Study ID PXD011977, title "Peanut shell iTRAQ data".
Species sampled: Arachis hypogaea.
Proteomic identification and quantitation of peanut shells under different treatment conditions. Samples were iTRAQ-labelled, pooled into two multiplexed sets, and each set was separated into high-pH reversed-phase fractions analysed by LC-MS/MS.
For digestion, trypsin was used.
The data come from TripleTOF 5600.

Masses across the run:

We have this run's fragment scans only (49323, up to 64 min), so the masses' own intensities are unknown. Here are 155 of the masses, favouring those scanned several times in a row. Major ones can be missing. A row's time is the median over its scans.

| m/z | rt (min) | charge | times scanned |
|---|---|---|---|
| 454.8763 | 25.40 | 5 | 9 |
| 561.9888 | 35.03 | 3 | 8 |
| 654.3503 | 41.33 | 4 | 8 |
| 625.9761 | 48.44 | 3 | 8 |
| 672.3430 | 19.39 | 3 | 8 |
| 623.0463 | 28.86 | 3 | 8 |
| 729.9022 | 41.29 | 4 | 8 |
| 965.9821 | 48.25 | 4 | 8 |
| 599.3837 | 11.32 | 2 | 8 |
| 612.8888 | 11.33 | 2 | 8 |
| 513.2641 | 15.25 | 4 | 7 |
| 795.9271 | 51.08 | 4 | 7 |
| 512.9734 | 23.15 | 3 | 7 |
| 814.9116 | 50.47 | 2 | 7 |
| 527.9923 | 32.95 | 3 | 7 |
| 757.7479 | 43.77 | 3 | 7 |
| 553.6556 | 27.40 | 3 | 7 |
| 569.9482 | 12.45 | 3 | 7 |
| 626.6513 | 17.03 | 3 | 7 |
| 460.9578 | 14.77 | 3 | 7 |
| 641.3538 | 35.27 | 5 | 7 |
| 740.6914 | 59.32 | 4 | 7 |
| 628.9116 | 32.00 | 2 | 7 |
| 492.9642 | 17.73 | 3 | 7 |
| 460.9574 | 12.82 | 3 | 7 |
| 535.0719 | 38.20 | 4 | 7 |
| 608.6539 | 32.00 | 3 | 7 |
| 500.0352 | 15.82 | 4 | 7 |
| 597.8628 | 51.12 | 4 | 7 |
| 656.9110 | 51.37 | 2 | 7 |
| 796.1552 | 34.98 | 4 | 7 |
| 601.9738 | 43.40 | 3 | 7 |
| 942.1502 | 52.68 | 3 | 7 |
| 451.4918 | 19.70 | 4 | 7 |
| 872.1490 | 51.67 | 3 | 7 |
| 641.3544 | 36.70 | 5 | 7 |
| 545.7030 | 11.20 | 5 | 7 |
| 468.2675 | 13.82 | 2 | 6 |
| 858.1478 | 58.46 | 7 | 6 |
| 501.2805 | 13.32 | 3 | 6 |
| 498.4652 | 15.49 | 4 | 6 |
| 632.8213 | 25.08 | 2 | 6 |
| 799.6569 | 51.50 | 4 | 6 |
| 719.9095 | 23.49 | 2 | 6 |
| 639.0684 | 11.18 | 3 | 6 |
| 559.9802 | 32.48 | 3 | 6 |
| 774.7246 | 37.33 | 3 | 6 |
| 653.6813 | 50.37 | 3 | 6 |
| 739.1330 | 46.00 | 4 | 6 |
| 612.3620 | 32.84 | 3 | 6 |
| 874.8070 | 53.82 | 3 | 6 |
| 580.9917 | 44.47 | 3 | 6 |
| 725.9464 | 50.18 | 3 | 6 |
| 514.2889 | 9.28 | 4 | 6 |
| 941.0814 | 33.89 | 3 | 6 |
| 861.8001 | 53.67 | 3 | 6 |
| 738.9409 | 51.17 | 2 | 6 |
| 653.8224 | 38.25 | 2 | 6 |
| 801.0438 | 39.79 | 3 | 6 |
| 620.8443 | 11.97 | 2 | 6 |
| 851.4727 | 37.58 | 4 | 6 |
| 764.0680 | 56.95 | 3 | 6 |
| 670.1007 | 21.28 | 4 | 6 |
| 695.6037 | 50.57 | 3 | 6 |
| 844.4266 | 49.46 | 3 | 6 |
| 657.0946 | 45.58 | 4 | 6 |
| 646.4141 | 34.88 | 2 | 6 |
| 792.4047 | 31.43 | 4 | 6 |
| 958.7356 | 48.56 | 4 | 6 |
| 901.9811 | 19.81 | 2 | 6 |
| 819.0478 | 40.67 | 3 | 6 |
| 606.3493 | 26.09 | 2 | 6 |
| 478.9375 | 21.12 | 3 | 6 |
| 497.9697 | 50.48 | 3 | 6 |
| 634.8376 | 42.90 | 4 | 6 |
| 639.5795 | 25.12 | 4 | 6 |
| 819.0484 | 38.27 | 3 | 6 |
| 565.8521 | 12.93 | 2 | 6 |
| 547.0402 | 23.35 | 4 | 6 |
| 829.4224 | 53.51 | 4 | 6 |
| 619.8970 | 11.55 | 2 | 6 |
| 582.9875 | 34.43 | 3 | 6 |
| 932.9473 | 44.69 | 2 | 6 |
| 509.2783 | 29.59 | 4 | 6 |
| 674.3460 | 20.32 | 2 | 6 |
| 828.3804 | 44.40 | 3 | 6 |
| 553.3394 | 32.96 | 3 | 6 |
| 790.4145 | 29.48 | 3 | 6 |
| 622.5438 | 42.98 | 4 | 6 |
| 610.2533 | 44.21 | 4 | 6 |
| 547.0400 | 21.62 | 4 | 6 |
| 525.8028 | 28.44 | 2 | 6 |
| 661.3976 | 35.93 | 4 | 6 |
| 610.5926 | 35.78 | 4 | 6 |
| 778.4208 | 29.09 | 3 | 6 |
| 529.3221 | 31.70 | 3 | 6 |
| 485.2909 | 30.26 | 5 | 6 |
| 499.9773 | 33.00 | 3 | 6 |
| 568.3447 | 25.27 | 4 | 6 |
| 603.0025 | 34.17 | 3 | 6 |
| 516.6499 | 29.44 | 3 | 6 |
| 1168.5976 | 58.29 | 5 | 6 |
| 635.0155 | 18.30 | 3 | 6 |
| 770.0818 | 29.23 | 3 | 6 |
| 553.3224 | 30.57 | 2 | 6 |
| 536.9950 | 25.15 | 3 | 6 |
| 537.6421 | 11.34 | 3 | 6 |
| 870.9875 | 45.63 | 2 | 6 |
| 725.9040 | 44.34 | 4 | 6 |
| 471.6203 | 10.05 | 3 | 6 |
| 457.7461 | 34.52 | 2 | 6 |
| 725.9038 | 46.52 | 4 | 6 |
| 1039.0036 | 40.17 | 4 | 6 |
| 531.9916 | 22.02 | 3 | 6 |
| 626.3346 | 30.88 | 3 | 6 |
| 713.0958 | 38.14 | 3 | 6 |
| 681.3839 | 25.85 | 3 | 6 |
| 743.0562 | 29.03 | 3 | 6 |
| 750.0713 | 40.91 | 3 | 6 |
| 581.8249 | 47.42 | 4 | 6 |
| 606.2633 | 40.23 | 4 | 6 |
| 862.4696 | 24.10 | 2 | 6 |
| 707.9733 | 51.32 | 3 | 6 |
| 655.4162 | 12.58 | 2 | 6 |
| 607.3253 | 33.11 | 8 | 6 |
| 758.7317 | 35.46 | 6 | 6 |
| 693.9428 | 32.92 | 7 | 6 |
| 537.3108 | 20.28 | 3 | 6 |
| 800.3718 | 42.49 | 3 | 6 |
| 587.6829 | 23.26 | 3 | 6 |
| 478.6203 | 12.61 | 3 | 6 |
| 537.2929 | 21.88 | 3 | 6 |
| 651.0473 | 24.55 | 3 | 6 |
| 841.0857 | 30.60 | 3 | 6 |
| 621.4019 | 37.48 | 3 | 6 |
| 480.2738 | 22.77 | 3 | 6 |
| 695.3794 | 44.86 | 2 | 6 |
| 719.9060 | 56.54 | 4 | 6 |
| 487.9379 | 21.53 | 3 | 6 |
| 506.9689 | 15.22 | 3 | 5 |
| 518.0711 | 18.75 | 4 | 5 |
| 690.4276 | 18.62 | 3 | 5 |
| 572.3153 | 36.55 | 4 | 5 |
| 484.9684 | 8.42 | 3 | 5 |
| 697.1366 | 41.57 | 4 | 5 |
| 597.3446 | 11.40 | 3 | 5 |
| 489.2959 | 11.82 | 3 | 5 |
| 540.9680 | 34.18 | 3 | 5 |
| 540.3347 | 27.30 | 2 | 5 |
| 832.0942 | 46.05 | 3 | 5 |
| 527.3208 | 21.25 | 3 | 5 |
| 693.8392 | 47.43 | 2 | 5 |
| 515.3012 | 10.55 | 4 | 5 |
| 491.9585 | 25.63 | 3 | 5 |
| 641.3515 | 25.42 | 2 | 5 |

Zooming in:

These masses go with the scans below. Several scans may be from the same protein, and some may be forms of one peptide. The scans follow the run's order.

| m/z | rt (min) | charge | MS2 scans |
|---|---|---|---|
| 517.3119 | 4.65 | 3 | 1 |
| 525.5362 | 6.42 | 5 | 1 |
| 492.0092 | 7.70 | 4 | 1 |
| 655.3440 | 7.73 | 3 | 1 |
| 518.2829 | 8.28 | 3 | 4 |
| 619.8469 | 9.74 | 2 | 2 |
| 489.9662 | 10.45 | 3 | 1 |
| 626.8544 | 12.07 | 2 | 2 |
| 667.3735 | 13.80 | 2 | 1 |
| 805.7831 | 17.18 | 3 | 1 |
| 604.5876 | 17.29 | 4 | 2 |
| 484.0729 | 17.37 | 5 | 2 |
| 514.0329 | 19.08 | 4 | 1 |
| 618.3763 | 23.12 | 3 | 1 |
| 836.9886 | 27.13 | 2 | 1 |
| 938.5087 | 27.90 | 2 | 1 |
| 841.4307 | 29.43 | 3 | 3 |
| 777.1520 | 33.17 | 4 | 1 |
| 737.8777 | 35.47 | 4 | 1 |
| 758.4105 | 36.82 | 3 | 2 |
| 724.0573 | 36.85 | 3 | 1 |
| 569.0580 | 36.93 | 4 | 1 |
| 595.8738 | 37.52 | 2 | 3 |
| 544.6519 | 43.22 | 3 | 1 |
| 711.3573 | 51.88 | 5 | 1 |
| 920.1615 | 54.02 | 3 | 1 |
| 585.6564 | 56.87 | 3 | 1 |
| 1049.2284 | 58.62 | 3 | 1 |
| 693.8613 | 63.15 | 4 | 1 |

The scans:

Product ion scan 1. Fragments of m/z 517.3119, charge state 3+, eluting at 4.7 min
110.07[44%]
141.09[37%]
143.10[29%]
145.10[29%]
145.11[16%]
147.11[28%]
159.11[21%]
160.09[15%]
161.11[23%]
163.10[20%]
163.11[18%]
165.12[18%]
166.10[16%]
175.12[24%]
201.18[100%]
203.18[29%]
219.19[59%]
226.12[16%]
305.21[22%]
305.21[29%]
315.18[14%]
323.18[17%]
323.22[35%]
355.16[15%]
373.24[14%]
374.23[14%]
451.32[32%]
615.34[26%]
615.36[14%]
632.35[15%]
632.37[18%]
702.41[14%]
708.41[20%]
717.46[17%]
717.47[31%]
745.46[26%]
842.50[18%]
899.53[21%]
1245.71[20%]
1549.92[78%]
Interpreted peaks: 305.21 cleaved tag, 373.24 b4^2+, 451.32 y1, 615.36 b3-NH3, 632.37 b3, 708.41 y4, 717.47 a4, 745.46 b4, 842.50 b5, 899.53 b6, 1549.92 prec
Matches:
- [iTRAQ8plex]-RGNLPGAEK[iTRAQ8plex] (confidence 0.98)
Protein: Clathrin heavy chain (Ahy_A07g031850, A0A445C5B9)

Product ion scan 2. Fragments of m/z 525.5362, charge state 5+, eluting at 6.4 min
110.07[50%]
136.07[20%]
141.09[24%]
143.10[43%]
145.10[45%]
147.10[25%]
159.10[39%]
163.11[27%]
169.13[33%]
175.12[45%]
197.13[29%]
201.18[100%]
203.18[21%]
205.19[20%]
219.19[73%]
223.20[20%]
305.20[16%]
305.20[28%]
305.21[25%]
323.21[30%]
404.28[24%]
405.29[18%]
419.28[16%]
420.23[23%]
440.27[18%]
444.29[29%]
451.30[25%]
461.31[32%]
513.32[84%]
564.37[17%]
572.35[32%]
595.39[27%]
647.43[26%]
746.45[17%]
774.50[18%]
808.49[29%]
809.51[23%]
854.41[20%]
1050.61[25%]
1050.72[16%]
Interpreted peaks: 175.12 y1, 305.21 cleaved tag, 461.31 b1, 513.32 y5, 572.35 b2-NH3, 595.39 b5^2+, 808.49 y8
Matches:
- [iTRAQ8plex]-RQPAK[iTRAQ8plex]PPK[iTRAQ8plex]PVVPVAAR (confidence 0.90)
Protein: Protein kinase domain-containing protein (Ahy_A01g000383, A0A445EKE5)

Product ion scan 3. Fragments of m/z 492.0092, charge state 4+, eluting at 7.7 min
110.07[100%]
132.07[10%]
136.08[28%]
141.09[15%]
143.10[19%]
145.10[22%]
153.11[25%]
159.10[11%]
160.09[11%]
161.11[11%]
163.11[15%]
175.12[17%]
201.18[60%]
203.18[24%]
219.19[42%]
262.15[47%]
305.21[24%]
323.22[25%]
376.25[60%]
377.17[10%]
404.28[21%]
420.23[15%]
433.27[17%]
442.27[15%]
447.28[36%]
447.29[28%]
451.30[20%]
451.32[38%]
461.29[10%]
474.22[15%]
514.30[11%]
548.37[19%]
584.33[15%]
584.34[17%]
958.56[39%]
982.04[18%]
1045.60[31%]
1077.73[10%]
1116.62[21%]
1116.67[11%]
Interpreted peaks: 175.12 y1, 262.15 y2, 305.21 cleaved tag, 377.17 y3, 474.22 y4, 514.30 b7-H2O^2+, 958.56 b6, 1045.60 b7, 1116.62 b8
Matches:
- [iTRAQ8plex]-RPITADSALM[Oxidation]NPN[Deamidated]SR with an M+1 precursor (confidence 0.50)
- [iTRAQ8plex]-RPITADSALM[Oxidation]N[Deamidated]PN[Deamidated]SR (confidence 0.05)
Either deamidation, or the instrument picked a heavier isotope.
Protein: Clathrin heavy chain (Ahy_A07g031850, A0A445C5B9), if the peptide is right

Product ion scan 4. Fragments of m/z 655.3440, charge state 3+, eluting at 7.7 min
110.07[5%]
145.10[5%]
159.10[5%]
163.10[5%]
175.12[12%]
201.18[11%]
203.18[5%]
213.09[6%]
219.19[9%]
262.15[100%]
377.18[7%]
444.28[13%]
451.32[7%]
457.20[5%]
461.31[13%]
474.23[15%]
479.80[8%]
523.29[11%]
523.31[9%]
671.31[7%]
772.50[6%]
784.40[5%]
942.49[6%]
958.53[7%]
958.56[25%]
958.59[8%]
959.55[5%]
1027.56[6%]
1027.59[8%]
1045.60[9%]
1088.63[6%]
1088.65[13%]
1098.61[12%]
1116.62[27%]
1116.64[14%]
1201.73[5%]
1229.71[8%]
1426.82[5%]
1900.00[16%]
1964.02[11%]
Interpreted peaks: 175.12 y1, 213.09 int. PN[Deamidated], 262.15 y2, 377.18 y3, 457.20 y4-NH3, 461.31 b1, 474.23 y4, 523.31 b7^2+, 671.31 y6-CH4SO, 772.50 b4, 784.40 y7-CH4SO, 958.56 b6, 1027.59 b7-H2O, 1045.60 b7, 1088.63 a8, 1098.61 b8-H2O, 1116.62 b8, 1229.71 b9, 1964.02 prec
Matches:
- [iTRAQ8plex]-RPITADSALM[Oxidation]NPN[Deamidated]SR (confidence 0.99)
Protein: Clathrin heavy chain (Ahy_A07g031850, A0A445C5B9)

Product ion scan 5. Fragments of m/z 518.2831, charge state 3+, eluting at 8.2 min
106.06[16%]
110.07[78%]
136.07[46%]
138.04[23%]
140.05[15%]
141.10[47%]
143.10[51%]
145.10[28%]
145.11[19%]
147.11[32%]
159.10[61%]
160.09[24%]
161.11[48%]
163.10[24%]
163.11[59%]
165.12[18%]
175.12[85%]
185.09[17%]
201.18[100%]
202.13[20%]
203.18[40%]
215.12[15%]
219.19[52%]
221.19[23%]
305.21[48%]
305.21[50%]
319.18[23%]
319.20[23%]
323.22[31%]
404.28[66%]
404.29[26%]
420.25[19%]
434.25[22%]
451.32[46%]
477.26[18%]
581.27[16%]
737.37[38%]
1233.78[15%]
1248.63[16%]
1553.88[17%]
Interpreted peaks: 136.07 Imm-Y, 175.12 y1, 305.21 cleaved tag, 404.28 b1, 477.26 y3-NH3, 737.37 y5
Matches:
- [iTRAQ8plex]-VLSPDNEYRR (confidence 0.90)
Protein: Clathrin heavy chain (Ahy_A07g031850, A0A445C5B9)

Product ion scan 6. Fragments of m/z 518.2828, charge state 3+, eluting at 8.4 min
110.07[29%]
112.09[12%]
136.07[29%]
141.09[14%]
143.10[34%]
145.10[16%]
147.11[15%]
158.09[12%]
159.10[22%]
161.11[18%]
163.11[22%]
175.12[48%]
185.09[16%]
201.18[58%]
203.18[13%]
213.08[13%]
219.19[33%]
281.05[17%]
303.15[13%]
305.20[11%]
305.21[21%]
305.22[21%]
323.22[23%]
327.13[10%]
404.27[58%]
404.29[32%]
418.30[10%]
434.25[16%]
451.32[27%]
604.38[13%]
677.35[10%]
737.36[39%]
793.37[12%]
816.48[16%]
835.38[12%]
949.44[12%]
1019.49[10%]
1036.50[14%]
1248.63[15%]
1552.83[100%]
Same precursor as scan 5 and at about the same time. Shared peaks include scan 5's b1, y1 and y5.
Interpreted peaks: 112.09 Imm-R-NH3, 136.07 Imm-Y, 158.09 y1-NH3, 175.12 y1, 404.27 b1, 604.38 b3, 737.36 y5, 816.48 b5, 835.38 y6-NH3, 949.44 y7, 1036.50 y8, 1552.83 prec
Matches:
- [iTRAQ8plex]-VLSPDNEYRR (confidence 0.99)
Protein: Clathrin heavy chain (Ahy_A07g031850, A0A445C5B9)

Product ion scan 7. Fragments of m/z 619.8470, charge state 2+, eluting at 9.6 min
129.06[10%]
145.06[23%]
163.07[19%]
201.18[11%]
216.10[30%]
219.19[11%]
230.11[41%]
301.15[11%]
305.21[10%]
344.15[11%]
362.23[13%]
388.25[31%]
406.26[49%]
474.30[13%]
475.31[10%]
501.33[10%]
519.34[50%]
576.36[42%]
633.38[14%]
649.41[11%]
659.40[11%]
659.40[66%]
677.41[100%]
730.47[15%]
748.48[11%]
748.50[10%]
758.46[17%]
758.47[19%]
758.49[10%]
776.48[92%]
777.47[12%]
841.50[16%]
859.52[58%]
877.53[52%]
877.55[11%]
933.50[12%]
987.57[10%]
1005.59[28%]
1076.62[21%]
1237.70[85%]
Interpreted peaks: 129.06 int. AG, 145.06 y2-H2O, 163.07 y2, 216.10 y3-H2O, 230.11 int. TQ, 301.15 int. TQA, 344.15 y4-H2O, 406.26 b1, 501.33 b2-H2O, 519.34 b2, 576.36 b3, 659.40 b4-H2O, 677.41 b4, 758.47 b5-H2O, 776.48 b5, 859.52 b6-H2O, 877.53 b6, 987.57 b7-H2O, 1005.59 b7, 1076.62 b8
Matches:
- [iTRAQ8plex]-TIGTVTQAGS (confidence 0.99)
Protein: Lactoylglutathione lyase (Ahy_A03g016950, A0A445E4T5)

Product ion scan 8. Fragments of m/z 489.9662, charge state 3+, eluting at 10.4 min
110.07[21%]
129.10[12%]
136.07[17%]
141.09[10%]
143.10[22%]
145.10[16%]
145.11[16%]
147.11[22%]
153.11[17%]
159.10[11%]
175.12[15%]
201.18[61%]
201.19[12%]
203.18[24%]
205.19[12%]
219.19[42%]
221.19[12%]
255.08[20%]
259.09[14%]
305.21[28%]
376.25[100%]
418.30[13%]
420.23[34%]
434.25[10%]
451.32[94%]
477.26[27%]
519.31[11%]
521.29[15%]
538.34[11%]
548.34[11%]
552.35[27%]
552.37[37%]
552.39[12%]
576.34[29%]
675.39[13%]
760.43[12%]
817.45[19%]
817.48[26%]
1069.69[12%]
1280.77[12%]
Interpreted peaks: 376.25 b1, 451.32 y1, 552.37 y2, 817.48 b6
Matches:
- [iTRAQ8plex]-ALVDGGVTK[iTRAQ8plex] (confidence 0.60)
Protein: Fe2OG dioxygenase domain-containing protein (Ahy_B08g092093, A0A444Y364), if the peptide is right

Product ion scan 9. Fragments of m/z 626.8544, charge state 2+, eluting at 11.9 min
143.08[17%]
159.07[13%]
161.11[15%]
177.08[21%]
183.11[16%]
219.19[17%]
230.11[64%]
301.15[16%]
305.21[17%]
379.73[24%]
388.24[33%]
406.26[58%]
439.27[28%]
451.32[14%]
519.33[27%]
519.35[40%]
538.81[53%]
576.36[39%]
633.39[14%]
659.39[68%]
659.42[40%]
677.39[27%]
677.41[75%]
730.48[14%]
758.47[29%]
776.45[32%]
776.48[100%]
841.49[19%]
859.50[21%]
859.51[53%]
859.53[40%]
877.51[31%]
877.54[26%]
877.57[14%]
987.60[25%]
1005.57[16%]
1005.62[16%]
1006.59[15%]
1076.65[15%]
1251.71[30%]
Interpreted peaks: 143.08 int. AA, 177.08 y2, 230.11 y3-H2O, 301.15 int. TQA, 305.21 cleaved tag, 406.26 b1, 519.35 b2, 576.36 b3, 659.39 b4-H2O, 677.41 b4, 758.47 b5-H2O, 776.48 b5, 859.51 b6-H2O, 877.54 b6, 987.60 b7-H2O, 1005.57 b7
Matches:
- [iTRAQ8plex]-TIGTVTQAAS (confidence 0.99)
Protein: a variant or close relative of Lactoylglutathione lyase (Ahy_A03g016950, A0A445E4T5)

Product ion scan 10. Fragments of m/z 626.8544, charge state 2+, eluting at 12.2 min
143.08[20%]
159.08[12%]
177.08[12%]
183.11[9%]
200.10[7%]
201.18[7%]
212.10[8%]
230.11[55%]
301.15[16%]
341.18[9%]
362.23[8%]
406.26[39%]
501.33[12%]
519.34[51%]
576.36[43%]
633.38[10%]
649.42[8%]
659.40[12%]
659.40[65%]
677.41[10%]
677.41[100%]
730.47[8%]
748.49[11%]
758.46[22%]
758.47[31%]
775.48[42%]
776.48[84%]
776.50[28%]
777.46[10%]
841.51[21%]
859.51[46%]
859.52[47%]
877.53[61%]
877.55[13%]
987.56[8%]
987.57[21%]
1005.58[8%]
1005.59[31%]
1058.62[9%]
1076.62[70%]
The same precursor as scan 9 and at about the same time. Recurring here: that scan's b1, b2, b3, b4, b5, b6, b7 and y2.
Interpreted peaks: 143.08 int. AA, 159.08 y2-H2O, 177.08 y2, 200.10 int. QA, 230.11 y3-H2O, 301.15 int. TQA, 406.26 b1, 501.33 b2-H2O, 519.34 b2, 576.36 b3, 649.42 a4, 659.40 b4-H2O, 677.41 b4, 748.49 a5, 758.47 b5-H2O, 776.48 b5, 859.52 b6-H2O, 877.53 b6, 987.57 b7-H2O, 1005.59 b7, 1058.62 b8-H2O, 1076.62 b8
Matches:
- [iTRAQ8plex]-TIGTVTQAAS (confidence 0.99)
Protein: a variant or close relative of Lactoylglutathione lyase (Ahy_A03g016950, A0A445E4T5)

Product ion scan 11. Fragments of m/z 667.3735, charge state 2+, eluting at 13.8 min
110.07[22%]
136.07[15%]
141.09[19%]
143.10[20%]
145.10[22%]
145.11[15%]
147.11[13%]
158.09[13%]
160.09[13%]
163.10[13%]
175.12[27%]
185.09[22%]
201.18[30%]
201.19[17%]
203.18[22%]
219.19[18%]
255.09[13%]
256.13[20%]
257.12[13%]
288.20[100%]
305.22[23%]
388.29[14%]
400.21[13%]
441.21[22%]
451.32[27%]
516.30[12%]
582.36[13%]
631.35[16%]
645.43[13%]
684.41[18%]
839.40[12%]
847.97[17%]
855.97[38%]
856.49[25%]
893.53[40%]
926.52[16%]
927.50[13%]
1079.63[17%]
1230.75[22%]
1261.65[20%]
Interpreted peaks: 185.09 b2, 256.13 b3, 305.22 cleaved tag, 441.21 b5, 451.32 y1, 582.36 y2, 893.53 y5
Matches:
- [Acetyl]-AAANAPITMK[iTRAQ8plex] (confidence 0.99)
Protein: Clathrin heavy chain (Ahy_A07g031850, A0A445C5B9)

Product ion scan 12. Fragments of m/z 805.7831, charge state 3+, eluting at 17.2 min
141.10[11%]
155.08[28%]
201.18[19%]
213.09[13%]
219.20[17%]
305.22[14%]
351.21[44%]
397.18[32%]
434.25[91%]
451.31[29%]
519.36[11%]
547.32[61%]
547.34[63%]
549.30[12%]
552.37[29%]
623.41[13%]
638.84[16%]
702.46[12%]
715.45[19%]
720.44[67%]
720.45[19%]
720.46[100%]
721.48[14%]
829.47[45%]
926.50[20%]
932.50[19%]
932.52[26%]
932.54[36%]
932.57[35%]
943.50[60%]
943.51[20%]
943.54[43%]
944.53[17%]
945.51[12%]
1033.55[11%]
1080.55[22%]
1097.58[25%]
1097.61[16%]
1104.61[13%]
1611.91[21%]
Interpreted peaks: 397.18 int. PANN, 434.25 b1, 451.31 y1, 547.34 b2, 552.37 y2, 623.41 y3, 702.46 y4-H2O, 720.45 y4, 829.47 b5, 926.50 b6-NH3, 932.54 y6, 943.51 b6, 1080.55 b8-NH3, 1097.58 b8, 1104.61 y8
Matches:
- [iTRAQ8plex]-ELPANNPGLTATPDPATK[iTRAQ8plex] (confidence 0.99)
Protein: Lactoylglutathione lyase (Ahy_A03g016950, A0A445E4T5)

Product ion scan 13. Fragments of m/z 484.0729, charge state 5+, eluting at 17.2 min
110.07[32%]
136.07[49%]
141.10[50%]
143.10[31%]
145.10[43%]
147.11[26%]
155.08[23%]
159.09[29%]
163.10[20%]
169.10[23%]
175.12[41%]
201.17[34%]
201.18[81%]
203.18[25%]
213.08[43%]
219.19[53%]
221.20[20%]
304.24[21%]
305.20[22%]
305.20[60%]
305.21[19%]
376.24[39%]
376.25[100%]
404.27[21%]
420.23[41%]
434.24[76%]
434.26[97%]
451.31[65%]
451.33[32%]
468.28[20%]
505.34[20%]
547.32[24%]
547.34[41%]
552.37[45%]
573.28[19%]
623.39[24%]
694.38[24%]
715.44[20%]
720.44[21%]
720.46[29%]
Interpreted peaks: 305.21 cleaved tag, 434.26 b1, 451.33 y1, 547.34 b2, 552.37 y2, 623.39 y3, 715.44 b4, 720.46 y4
Matches:
- [iTRAQ8plex]-ELPANNPGLTATPDPATK[iTRAQ8plex] with an M+1 precursor (confidence 0.70)
- [iTRAQ8plex]-ELPANN[Deamidated]PGLTATPDPATK[iTRAQ8plex] (confidence 0.10)
- [iTRAQ8plex]-ELPAN[Deamidated]NPGLTATPDPATK[iTRAQ8plex] (confidence 0.05)
Either deamidation, or the instrument picked a heavier isotope.
Protein: Lactoylglutathione lyase (Ahy_A03g016950, A0A445E4T5)

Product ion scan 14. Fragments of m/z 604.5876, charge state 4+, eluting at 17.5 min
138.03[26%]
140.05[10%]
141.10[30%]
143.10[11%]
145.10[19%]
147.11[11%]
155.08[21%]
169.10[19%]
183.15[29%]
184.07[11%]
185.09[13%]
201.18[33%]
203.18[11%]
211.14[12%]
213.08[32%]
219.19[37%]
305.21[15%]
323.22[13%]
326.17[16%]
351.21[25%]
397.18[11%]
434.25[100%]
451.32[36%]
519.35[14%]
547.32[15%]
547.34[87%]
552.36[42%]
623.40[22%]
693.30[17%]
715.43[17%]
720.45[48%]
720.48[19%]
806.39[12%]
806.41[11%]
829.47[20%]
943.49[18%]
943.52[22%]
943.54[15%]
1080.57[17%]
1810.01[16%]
Same neutral mass as scan 12, at another charge and at about the same time. Shared peaks include scan 12's b1, b2, b5, b6, y1, y2, y3 and y4.
Interpreted peaks: 141.10 int. PA-CO, 155.08 int. PG, 169.10 int. PA, 185.09 int. PD-CO, 213.08 int. PD, 434.25 b1, 451.32 y1, 519.35 a2, 547.34 b2, 552.36 y2, 623.40 y3, 715.43 b4, 720.45 y4, 829.47 b5, 943.52 b6, 1080.57 b8-NH3
Matches:
- [iTRAQ8plex]-ELPANNPGLTATPDPATK[iTRAQ8plex] (confidence 0.99)
Protein: Lactoylglutathione lyase (Ahy_A03g016950, A0A445E4T5)

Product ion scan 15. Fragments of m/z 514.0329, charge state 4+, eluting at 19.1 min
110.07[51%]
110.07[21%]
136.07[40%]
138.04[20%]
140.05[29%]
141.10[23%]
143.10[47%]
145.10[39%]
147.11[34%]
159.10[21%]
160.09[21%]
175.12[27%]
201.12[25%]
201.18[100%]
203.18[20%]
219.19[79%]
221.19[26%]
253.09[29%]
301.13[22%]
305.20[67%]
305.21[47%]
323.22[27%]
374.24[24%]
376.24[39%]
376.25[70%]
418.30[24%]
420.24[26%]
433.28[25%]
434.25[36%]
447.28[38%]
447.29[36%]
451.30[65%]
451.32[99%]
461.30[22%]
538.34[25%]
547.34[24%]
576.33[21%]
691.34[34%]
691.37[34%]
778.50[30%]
Interpreted peaks: 110.07 Imm-H, 376.25 b1, 447.29 b2, 451.32 y1, 576.33 b3, 691.34 b4, 778.50 y4
Matches:
- [iTRAQ8plex]-AAEDANVYHDLVK[iTRAQ8plex] (confidence 0.99)
Protein: Clathrin heavy chain (Ahy_A07g031850, A0A445C5B9)

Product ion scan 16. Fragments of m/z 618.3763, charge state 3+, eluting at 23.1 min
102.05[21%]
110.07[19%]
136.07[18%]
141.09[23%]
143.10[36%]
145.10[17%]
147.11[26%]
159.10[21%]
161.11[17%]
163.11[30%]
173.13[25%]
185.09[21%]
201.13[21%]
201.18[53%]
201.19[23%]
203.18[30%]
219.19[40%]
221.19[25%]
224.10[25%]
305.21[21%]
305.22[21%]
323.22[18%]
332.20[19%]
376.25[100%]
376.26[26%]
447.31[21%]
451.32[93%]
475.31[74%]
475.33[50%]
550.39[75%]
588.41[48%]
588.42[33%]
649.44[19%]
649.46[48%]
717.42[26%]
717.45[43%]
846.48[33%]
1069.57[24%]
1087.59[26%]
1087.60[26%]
Interpreted peaks: 173.13 int. TV-CO, 201.13 int. TV, 376.25 b1, 451.32 y1, 475.31 b2, 550.39 y2, 588.41 b3, 649.46 y3, 717.45 b4, 846.48 b5, 1087.59 b8-H2O
Matches:
- [iTRAQ8plex]-AVLEEGTTVVVK[iTRAQ8plex] (confidence 0.99)
Protein: Protein kinase domain-containing protein (Ahy_A01g000383, A0A445EKE5)

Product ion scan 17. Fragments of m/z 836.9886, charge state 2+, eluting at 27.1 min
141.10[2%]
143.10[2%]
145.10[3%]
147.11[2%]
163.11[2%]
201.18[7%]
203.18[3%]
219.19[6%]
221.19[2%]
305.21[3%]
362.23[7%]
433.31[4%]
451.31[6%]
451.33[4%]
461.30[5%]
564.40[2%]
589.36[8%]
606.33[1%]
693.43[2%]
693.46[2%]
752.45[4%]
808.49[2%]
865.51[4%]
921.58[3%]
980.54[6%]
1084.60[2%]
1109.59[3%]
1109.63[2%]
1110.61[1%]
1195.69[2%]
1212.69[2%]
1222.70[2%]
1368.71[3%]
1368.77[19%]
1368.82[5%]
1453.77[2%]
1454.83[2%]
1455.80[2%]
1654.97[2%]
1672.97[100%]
Interpreted peaks: 433.31 a2, 451.31 y1, 461.30 b2, 564.40 y2, 693.46 y3, 808.49 y4, 865.51 b6, 980.54 b7, 1109.59 b8, 1212.69 y8, 1672.97 prec
Matches:
- [iTRAQ8plex]-VGYGLADELK[iTRAQ8plex] (confidence 0.98)
Protein: C2H2-type domain-containing protein (Ahy_B02g058985, A0A445AFW4)

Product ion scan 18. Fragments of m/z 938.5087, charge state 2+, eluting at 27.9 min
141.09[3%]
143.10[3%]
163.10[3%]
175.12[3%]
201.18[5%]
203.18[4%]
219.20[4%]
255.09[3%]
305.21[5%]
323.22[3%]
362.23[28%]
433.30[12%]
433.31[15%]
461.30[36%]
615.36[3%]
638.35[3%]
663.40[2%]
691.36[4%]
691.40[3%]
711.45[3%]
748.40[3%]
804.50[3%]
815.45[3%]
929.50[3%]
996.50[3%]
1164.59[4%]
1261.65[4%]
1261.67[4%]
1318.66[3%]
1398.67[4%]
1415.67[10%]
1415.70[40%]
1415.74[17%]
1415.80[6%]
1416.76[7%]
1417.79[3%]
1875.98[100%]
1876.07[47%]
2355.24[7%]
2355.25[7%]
Interpreted peaks: 175.12 y1, 305.21 cleaved tag, 362.23 b1, 433.31 a2, 461.30 b2, 691.36 y7, 929.50 prec-H2O^2+, 996.50 y10, 1164.59 y12, 1261.65 y13, 1318.66 y14, 1398.67 y15-NH3, 1415.70 y15
Matches:
- [iTRAQ8plex]-GVPGPPAAFSPAGSFGR (confidence 0.99)
Protein: MPN domain-containing protein (Ahy_B06g080449, A0A444YHY9)

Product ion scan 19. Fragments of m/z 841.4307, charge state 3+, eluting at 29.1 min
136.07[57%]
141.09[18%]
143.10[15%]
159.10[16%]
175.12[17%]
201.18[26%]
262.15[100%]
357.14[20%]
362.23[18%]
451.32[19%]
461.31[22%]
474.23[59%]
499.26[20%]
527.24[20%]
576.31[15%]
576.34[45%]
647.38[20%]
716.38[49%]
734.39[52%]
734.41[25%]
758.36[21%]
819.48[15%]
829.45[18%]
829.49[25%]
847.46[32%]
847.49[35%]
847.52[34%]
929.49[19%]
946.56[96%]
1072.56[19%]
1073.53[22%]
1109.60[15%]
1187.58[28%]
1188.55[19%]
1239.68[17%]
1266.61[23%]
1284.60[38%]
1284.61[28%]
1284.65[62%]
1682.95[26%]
Interpreted peaks: 136.07 Imm-Y, 175.12 y1, 262.15 y2, 362.23 b1, 474.23 y4, 576.34 b3, 716.38 b5-H2O, 734.39 b5, 819.48 a6, 847.49 b6, 946.56 b7, 1073.53 y11, 1109.60 b8, 1187.58 y12, 1266.61 y13-H2O, 1284.61 y13
Matches:
- [iTRAQ8plex]-GVDASLVYEPNGSGLAN[Deamidated]VPDSR (confidence 0.50)
- [iTRAQ8plex]-GVDASLVYEPN[Deamidated]GSGLANVPDSR (confidence 0.35)
Too few site-determining ions to place the modification firmly.
Protein: RWP-RK domain-containing protein (Ahy_Scaffold1g107205, A0A444WV06)

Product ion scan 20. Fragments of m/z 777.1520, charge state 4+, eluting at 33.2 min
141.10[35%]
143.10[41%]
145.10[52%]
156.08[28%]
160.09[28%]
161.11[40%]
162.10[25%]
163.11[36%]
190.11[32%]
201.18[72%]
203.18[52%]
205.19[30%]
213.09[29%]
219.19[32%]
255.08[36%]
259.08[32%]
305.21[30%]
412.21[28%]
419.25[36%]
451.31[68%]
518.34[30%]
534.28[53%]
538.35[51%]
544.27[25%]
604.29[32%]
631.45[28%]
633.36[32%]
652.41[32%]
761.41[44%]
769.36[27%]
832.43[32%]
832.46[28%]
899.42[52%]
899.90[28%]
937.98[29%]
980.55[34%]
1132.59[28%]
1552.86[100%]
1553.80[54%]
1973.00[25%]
Interpreted peaks: 305.21 cleaved tag, 419.25 b1, 451.31 y1, 534.28 b2, 538.35 y2, 633.36 b3, 761.41 b4, 832.46 b5, 937.98 y15^2+
Matches:
- [iTRAQ8plex]-NDVQAGENVTDFSLTSAALDTNSK[iTRAQ8plex] (confidence 0.90)
Protein: C2H2-type domain-containing protein (Ahy_B03g061790, A0A444ZS37)

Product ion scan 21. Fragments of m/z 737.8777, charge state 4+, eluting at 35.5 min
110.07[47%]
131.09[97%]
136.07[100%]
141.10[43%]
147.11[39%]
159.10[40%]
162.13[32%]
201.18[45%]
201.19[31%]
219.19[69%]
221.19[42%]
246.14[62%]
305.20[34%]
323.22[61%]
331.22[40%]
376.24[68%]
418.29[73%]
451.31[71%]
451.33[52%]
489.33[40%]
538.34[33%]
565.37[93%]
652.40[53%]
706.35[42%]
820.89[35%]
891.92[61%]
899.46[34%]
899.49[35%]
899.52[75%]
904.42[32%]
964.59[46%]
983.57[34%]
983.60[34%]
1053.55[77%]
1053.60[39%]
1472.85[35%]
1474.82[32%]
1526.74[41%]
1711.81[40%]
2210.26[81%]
Interpreted peaks: 136.07 Imm-Y, 331.22 y2, 565.37 b2, 706.35 y14^2+, 820.89 y16^2+, 891.92 y18^2+, 899.49 b6, 1053.55 b8, 1526.74 y15, 1711.81 y17
Matches:
- [iTRAQ8plex]-LFYGGGPGIAANDTFGSVGAGTTSDRR (confidence 0.90)
Protein: Uncharacterized protein (Ahy_Scaffold1g107042, A0A444WU83)

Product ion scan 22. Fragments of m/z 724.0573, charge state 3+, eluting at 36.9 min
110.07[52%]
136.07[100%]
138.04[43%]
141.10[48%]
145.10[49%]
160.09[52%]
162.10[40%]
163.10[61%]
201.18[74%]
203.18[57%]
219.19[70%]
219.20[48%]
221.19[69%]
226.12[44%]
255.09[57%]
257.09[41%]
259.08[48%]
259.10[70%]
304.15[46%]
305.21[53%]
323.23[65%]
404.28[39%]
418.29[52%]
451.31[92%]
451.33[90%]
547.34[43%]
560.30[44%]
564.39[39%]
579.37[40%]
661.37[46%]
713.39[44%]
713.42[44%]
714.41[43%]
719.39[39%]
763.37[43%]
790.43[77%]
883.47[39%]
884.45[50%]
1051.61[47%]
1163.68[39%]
Interpreted peaks: 418.29 b1, 547.34 b2, 713.39 y6, 719.39 b4, 790.43 b5
Matches:
- [iTRAQ8plex]-LEDGAEVTPQIPVLNDR (confidence 0.75)
Protein: Tripeptidyl-peptidase 2 (Ahy_A09g042494, A0A445BG52), if the peptide is right

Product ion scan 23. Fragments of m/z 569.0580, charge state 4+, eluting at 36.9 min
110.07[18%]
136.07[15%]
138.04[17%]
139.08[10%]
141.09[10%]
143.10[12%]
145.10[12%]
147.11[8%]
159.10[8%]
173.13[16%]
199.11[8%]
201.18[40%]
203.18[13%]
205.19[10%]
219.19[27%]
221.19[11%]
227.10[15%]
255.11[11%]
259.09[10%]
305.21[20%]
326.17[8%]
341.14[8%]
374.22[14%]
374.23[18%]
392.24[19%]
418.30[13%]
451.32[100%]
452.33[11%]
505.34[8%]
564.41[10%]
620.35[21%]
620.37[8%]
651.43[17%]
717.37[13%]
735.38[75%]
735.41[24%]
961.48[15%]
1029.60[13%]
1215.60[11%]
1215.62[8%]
Interpreted peaks: 305.21 cleaved tag, 341.14 int. PEN, 392.24 b1, 451.32 y1, 505.34 b2, 620.35 b3, 651.43 y3, 717.37 b4-H2O, 735.38 b4, 961.48 b6, 1215.60 b9-H2O
Matches:
- [iTRAQ8plex]-SLDDPENASFLESIK[iTRAQ8plex] (confidence 0.99)
Protein: Uncharacterized protein (Ahy_A04g021170, A0A445DJL5)

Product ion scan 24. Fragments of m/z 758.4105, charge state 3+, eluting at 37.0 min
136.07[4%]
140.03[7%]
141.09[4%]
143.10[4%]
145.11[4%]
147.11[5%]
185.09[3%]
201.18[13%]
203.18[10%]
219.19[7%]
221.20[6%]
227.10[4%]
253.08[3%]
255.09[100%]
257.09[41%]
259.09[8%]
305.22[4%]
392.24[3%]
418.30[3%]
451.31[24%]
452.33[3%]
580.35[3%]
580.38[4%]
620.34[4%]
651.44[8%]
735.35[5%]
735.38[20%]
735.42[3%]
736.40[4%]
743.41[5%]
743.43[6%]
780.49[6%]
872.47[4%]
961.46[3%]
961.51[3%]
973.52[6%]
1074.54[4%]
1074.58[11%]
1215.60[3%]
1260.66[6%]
The same neutral mass as scan 23, at another charge and at about the same time. The peaks in common include scan 23's b1, b4, b6, y1 and y3.
Interpreted peaks: 392.24 b1, 451.31 y1, 651.44 y3, 735.38 b4, 780.49 y4, 961.46 b6, 1215.60 b9-H2O
Matches:
- [iTRAQ8plex]-SLDDPENASFLESIK[iTRAQ8plex] (confidence 0.90)
Protein: Uncharacterized protein (Ahy_A04g021170, A0A445DJL5)

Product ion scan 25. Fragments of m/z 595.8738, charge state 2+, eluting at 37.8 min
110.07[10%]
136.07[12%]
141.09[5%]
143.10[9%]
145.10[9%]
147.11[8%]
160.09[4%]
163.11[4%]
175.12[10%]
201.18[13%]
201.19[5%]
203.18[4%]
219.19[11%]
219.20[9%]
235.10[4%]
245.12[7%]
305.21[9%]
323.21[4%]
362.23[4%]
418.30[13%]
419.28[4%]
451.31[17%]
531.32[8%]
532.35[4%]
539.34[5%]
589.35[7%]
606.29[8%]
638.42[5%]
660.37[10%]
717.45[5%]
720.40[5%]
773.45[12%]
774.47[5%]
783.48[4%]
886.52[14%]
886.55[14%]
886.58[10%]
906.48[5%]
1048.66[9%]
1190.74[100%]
Interpreted peaks: 175.12 y1, 245.12 y2-NH3, 305.21 cleaved tag, 418.30 b1, 531.32 y5, 660.37 y6, 717.45 b4, 773.45 y7
Matches:
- [iTRAQ8plex]-ILEGLVSR (confidence 0.99)
Protein: Tripeptidyl-peptidase 2 (Ahy_A09g042494, A0A445BG52)

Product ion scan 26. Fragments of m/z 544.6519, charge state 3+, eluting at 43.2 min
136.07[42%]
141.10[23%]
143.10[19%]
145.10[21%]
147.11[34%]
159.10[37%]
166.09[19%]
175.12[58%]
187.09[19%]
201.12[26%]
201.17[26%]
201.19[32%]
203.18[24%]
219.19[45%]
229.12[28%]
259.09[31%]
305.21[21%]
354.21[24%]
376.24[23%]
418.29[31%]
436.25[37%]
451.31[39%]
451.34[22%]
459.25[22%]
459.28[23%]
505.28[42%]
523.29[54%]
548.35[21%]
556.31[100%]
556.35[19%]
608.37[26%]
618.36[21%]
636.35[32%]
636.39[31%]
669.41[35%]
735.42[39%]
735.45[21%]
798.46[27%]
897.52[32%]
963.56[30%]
Interpreted peaks: 175.12 y1, 201.12 int. SL, 436.25 b1, 459.28 y5, 505.28 b2-H2O, 523.29 b2, 556.31 y6, 608.37 a3, 618.36 b3-H2O, 669.41 y7, 735.45 b4, 798.46 y8, 897.52 y9, 963.56 b6
Matches:
- [iTRAQ8plex]-MSLVVELPGGGLR (confidence 0.99)
Protein: Calcium-transporting ATPase (Ahy_Scaffold1g106997, A0A444WU16)

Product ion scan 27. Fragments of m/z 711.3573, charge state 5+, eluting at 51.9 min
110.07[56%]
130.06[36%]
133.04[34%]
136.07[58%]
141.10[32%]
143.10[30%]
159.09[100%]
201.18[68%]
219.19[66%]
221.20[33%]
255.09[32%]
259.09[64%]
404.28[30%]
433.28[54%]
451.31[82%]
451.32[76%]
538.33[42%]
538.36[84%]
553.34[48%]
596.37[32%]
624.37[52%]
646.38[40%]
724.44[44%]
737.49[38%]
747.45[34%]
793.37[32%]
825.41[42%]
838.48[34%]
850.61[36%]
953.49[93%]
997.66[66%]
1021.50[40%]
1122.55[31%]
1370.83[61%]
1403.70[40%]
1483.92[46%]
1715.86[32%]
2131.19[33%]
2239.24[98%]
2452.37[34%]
Interpreted peaks: 110.07 Imm-H, 136.07 Imm-Y, 596.37 a3, 624.37 b3, 793.37 y6, 1021.50 y8, 1715.86 y14
Matches:
- [iTRAQ8plex]-TFAVDETSVSGYIYHHLLGHEVEVQMMR (confidence 0.60)
Protein: Uncharacterized protein (Ahy_Scaffold1g107042, A0A444WU83), if the peptide is right

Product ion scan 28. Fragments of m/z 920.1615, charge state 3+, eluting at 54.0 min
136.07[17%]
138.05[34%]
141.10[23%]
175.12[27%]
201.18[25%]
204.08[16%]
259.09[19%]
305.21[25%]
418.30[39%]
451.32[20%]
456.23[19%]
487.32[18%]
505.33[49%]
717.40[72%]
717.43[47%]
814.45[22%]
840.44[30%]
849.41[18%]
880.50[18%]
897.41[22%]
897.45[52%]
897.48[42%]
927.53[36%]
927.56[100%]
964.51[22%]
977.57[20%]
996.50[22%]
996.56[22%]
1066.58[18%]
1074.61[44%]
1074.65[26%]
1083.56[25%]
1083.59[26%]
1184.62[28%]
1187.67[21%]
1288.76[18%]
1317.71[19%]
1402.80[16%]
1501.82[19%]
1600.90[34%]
Interpreted peaks: 136.07 Imm-Y, 175.12 y1, 305.21 cleaved tag, 418.30 b1, 487.32 b2-H2O, 505.33 b2, 717.40 b4, 814.45 b5, 840.44 y7, 897.45 y8, 927.56 b6, 1074.61 b7, 1288.76 b9
Matches:
- [iTRAQ8plex]-ISPDPIFLTAEATSLGGFYAINR with an M+1 precursor (confidence 0.90)
Protein: Clathrin heavy chain (Ahy_A07g031850, A0A445C5B9)

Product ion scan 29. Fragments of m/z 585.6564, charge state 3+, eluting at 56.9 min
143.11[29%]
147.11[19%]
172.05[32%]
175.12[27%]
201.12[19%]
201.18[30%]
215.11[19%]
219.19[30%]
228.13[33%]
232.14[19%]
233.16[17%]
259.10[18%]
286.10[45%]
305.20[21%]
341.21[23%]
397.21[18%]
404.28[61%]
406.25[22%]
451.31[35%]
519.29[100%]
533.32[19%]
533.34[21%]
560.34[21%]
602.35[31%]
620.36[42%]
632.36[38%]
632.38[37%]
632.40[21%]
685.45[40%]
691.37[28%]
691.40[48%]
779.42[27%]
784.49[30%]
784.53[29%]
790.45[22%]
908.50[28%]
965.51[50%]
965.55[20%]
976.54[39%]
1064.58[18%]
Interpreted peaks: 175.12 y1, 201.12 int. LS, 215.11 y2-NH3, 228.13 int. AVG, 232.14 y2, 404.28 b1, 519.29 y5, 533.32 b2, 602.35 b3-H2O, 620.36 b3, 632.38 y6, 691.40 b4, 790.45 b5, 965.51 y9, 976.54 b7, 1064.58 y10
Matches:
- [iTRAQ8plex]-VESAVGEFLSTVGR (confidence 0.99)
Protein: Uncharacterized protein (Ahy_A02g007510, A0A445ECE1)

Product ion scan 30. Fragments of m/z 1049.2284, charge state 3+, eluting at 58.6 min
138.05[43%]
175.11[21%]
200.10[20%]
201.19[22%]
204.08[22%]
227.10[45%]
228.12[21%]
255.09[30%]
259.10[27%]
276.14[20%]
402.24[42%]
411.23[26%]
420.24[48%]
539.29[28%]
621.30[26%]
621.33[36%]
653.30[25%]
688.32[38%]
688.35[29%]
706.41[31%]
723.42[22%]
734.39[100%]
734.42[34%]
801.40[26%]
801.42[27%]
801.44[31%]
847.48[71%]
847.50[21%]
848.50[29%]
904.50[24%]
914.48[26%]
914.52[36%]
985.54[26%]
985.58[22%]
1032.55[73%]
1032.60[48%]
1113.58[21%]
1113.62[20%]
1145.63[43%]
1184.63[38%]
Interpreted peaks: 200.10 int. AQ, 227.10 int. PE, 402.24 y3, 420.24 b1, 621.30 b3, 688.35 y6, 734.39 b4, 801.42 y7, 847.48 b5, 904.50 b6, 914.52 y8, 985.54 y9, 1032.55 b7, 1113.58 y10, 1145.63 b8, 1184.63 y11
Matches:
- [iTRAQ8plex]-DSNLIGQLFQSDPELAQAILGNDLNR (confidence 0.99)
Protein: DNA damage-inducible protein 1 (Ahy_B01g051988, A0A445AN92)

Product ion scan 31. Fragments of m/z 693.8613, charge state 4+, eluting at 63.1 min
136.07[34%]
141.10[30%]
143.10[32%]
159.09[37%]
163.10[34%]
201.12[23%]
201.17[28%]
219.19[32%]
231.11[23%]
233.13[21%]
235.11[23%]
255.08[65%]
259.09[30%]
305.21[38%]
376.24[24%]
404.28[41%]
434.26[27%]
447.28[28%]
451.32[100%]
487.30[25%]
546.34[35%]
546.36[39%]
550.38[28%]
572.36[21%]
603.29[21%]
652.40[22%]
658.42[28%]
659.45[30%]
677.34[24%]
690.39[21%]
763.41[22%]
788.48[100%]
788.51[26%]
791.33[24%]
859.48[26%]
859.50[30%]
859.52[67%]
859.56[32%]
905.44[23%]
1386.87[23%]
Interpreted peaks: 305.21 cleaved tag, 376.24 b1, 447.28 b2, 546.36 b3, 659.45 b4, 788.48 b5, 859.52 b6
Matches:
- [iTRAQ8plex]-AAVIEALQLFN[Deamidated]GNEEQAAGFLFGG with an M+1 precursor (confidence 0.60)
- [iTRAQ8plex]-AAVIEALQLFNGN[Deamidated]EEQAAGFLFGG with an M+1 precursor (confidence 0.10)
- [iTRAQ8plex]-AAVIEALQLFNGNEEQAAGFLFGG with an M+2 precursor (confidence 0.10)
Either deamidation, or the instrument picked a heavier isotope.
Protein: DNA damage-inducible protein 1 (Ahy_B01g051988, A0A445AN92), if the peptide is right

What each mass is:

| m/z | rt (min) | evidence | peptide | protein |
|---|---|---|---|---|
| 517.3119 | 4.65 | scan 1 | [iTRAQ8plex]-RGNLPGAEK[iTRAQ8plex] | Clathrin heavy chain (A0A445C5B9) |
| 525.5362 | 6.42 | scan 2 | [iTRAQ8plex]-RQPAK[iTRAQ8plex]PPK[iTRAQ8plex]PVVPVAAR | Protein kinase domain-containing protein (A0A445EKE5) |
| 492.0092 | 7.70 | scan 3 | [iTRAQ8plex]-RPITADSALM[Oxidation]NPN[Deamidated]SR with an M+1 precursor (only a guess) | Clathrin heavy chain (A0A445C5B9), if the peptide is right |
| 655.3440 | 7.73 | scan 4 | [iTRAQ8plex]-RPITADSALM[Oxidation]NPN[Deamidated]SR | Clathrin heavy chain (A0A445C5B9) |
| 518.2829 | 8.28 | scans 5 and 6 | [iTRAQ8plex]-VLSPDNEYRR | Clathrin heavy chain (A0A445C5B9) |
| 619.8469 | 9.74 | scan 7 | [iTRAQ8plex]-TIGTVTQAGS | Lactoylglutathione lyase (A0A445E4T5) |
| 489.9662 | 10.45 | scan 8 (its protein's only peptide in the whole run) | [iTRAQ8plex]-ALVDGGVTK[iTRAQ8plex] (uncertain) | Fe2OG dioxygenase domain-containing protein (A0A444Y364), if the peptide is right (rests on one peptide) |
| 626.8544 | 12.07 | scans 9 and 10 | [iTRAQ8plex]-TIGTVTQAAS | a variant or close relative of Lactoylglutathione lyase (A0A445E4T5) |
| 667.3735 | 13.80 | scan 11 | [Acetyl]-AAANAPITMK[iTRAQ8plex] | Clathrin heavy chain (A0A445C5B9) |
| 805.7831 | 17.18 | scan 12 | [iTRAQ8plex]-ELPANNPGLTATPDPATK[iTRAQ8plex] | Lactoylglutathione lyase (A0A445E4T5) |
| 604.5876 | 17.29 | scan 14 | [iTRAQ8plex]-ELPANNPGLTATPDPATK[iTRAQ8plex] | Lactoylglutathione lyase (A0A445E4T5) |
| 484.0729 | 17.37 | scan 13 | [iTRAQ8plex]-ELPANNPGLTATPDPATK[iTRAQ8plex] with an M+1 precursor (uncertain) | Lactoylglutathione lyase (A0A445E4T5) |
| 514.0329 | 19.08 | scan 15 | [iTRAQ8plex]-AAEDANVYHDLVK[iTRAQ8plex] | Clathrin heavy chain (A0A445C5B9) |
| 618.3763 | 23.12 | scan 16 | [iTRAQ8plex]-AVLEEGTTVVVK[iTRAQ8plex] | Protein kinase domain-containing protein (A0A445EKE5) |
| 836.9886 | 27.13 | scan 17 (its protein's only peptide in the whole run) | [iTRAQ8plex]-VGYGLADELK[iTRAQ8plex] | C2H2-type domain-containing protein (A0A445AFW4) (rests on one peptide) |
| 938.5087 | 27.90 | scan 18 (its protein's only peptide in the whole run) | [iTRAQ8plex]-GVPGPPAAFSPAGSFGR | MPN domain-containing protein (A0A444YHY9) (rests on one peptide) |
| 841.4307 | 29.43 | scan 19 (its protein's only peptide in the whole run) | [iTRAQ8plex]-GVDASLVYEPNGSGLAN[Deamidated]VPDSR (site uncertain) | RWP-RK domain-containing protein (A0A444WV06) (rests on one peptide) |
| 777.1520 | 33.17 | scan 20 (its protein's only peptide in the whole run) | [iTRAQ8plex]-NDVQAGENVTDFSLTSAALDTNSK[iTRAQ8plex] | C2H2-type domain-containing protein (A0A444ZS37) (rests on one peptide) |
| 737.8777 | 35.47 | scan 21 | [iTRAQ8plex]-LFYGGGPGIAANDTFGSVGAGTTSDRR | Uncharacterized protein (A0A444WU83) |
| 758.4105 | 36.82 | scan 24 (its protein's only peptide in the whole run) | [iTRAQ8plex]-SLDDPENASFLESIK[iTRAQ8plex] | Uncharacterized protein (A0A445DJL5) (rests on one peptide) |
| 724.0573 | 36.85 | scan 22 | [iTRAQ8plex]-LEDGAEVTPQIPVLNDR (uncertain) | Tripeptidyl-peptidase 2 (A0A445BG52), if the peptide is right |
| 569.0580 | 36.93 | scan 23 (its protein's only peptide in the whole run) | [iTRAQ8plex]-SLDDPENASFLESIK[iTRAQ8plex] | Uncharacterized protein (A0A445DJL5) (rests on one peptide) |
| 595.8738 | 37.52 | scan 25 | [iTRAQ8plex]-ILEGLVSR | Tripeptidyl-peptidase 2 (A0A445BG52) |
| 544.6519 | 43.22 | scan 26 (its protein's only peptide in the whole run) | [iTRAQ8plex]-MSLVVELPGGGLR | Calcium-transporting ATPase (A0A444WU16) (rests on one peptide) |
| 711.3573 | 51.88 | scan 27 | [iTRAQ8plex]-TFAVDETSVSGYIYHHLLGHEVEVQMMR (uncertain) | Uncharacterized protein (A0A444WU83), if the peptide is right |
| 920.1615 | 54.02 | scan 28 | [iTRAQ8plex]-ISPDPIFLTAEATSLGGFYAINR with an M+1 precursor | Clathrin heavy chain (A0A445C5B9) |
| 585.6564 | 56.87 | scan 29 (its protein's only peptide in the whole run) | [iTRAQ8plex]-VESAVGEFLSTVGR | Uncharacterized protein (A0A445ECE1) (rests on one peptide) |
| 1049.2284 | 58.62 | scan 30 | [iTRAQ8plex]-DSNLIGQLFQSDPELAQAILGNDLNR | DNA damage-inducible protein 1 (A0A445AN92) |
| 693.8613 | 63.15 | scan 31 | [iTRAQ8plex]-AAVIEALQLFN[Deamidated]GNEEQAAGFLFGG with an M+1 precursor (uncertain) | DNA damage-inducible protein 1 (A0A445AN92), if the peptide is right |

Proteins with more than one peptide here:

- Scans 1, 4, 5, 6, 11, 15 and 28: 6 peptides of Clathrin heavy chain (Ahy_A07g031850, A0A445C5B9). These scans cover residues 2-11, 64-78, 311-333, 367-375, 973-982 and 1157-1169 of its 1708 residues. Scan 3 may belong here too.
- Scans 2 and 16: 2 peptides of Protein kinase domain-containing protein (Ahy_A01g000383, A0A445EKE5). These scans cover residues 287-302 and 363-374 of its 668 residues.
- Scans 7, 9, 10, 12, 13 and 14: 3 peptides of Lactoylglutathione lyase (Ahy_A03g016950, A0A445E4T5) or of its close relatives.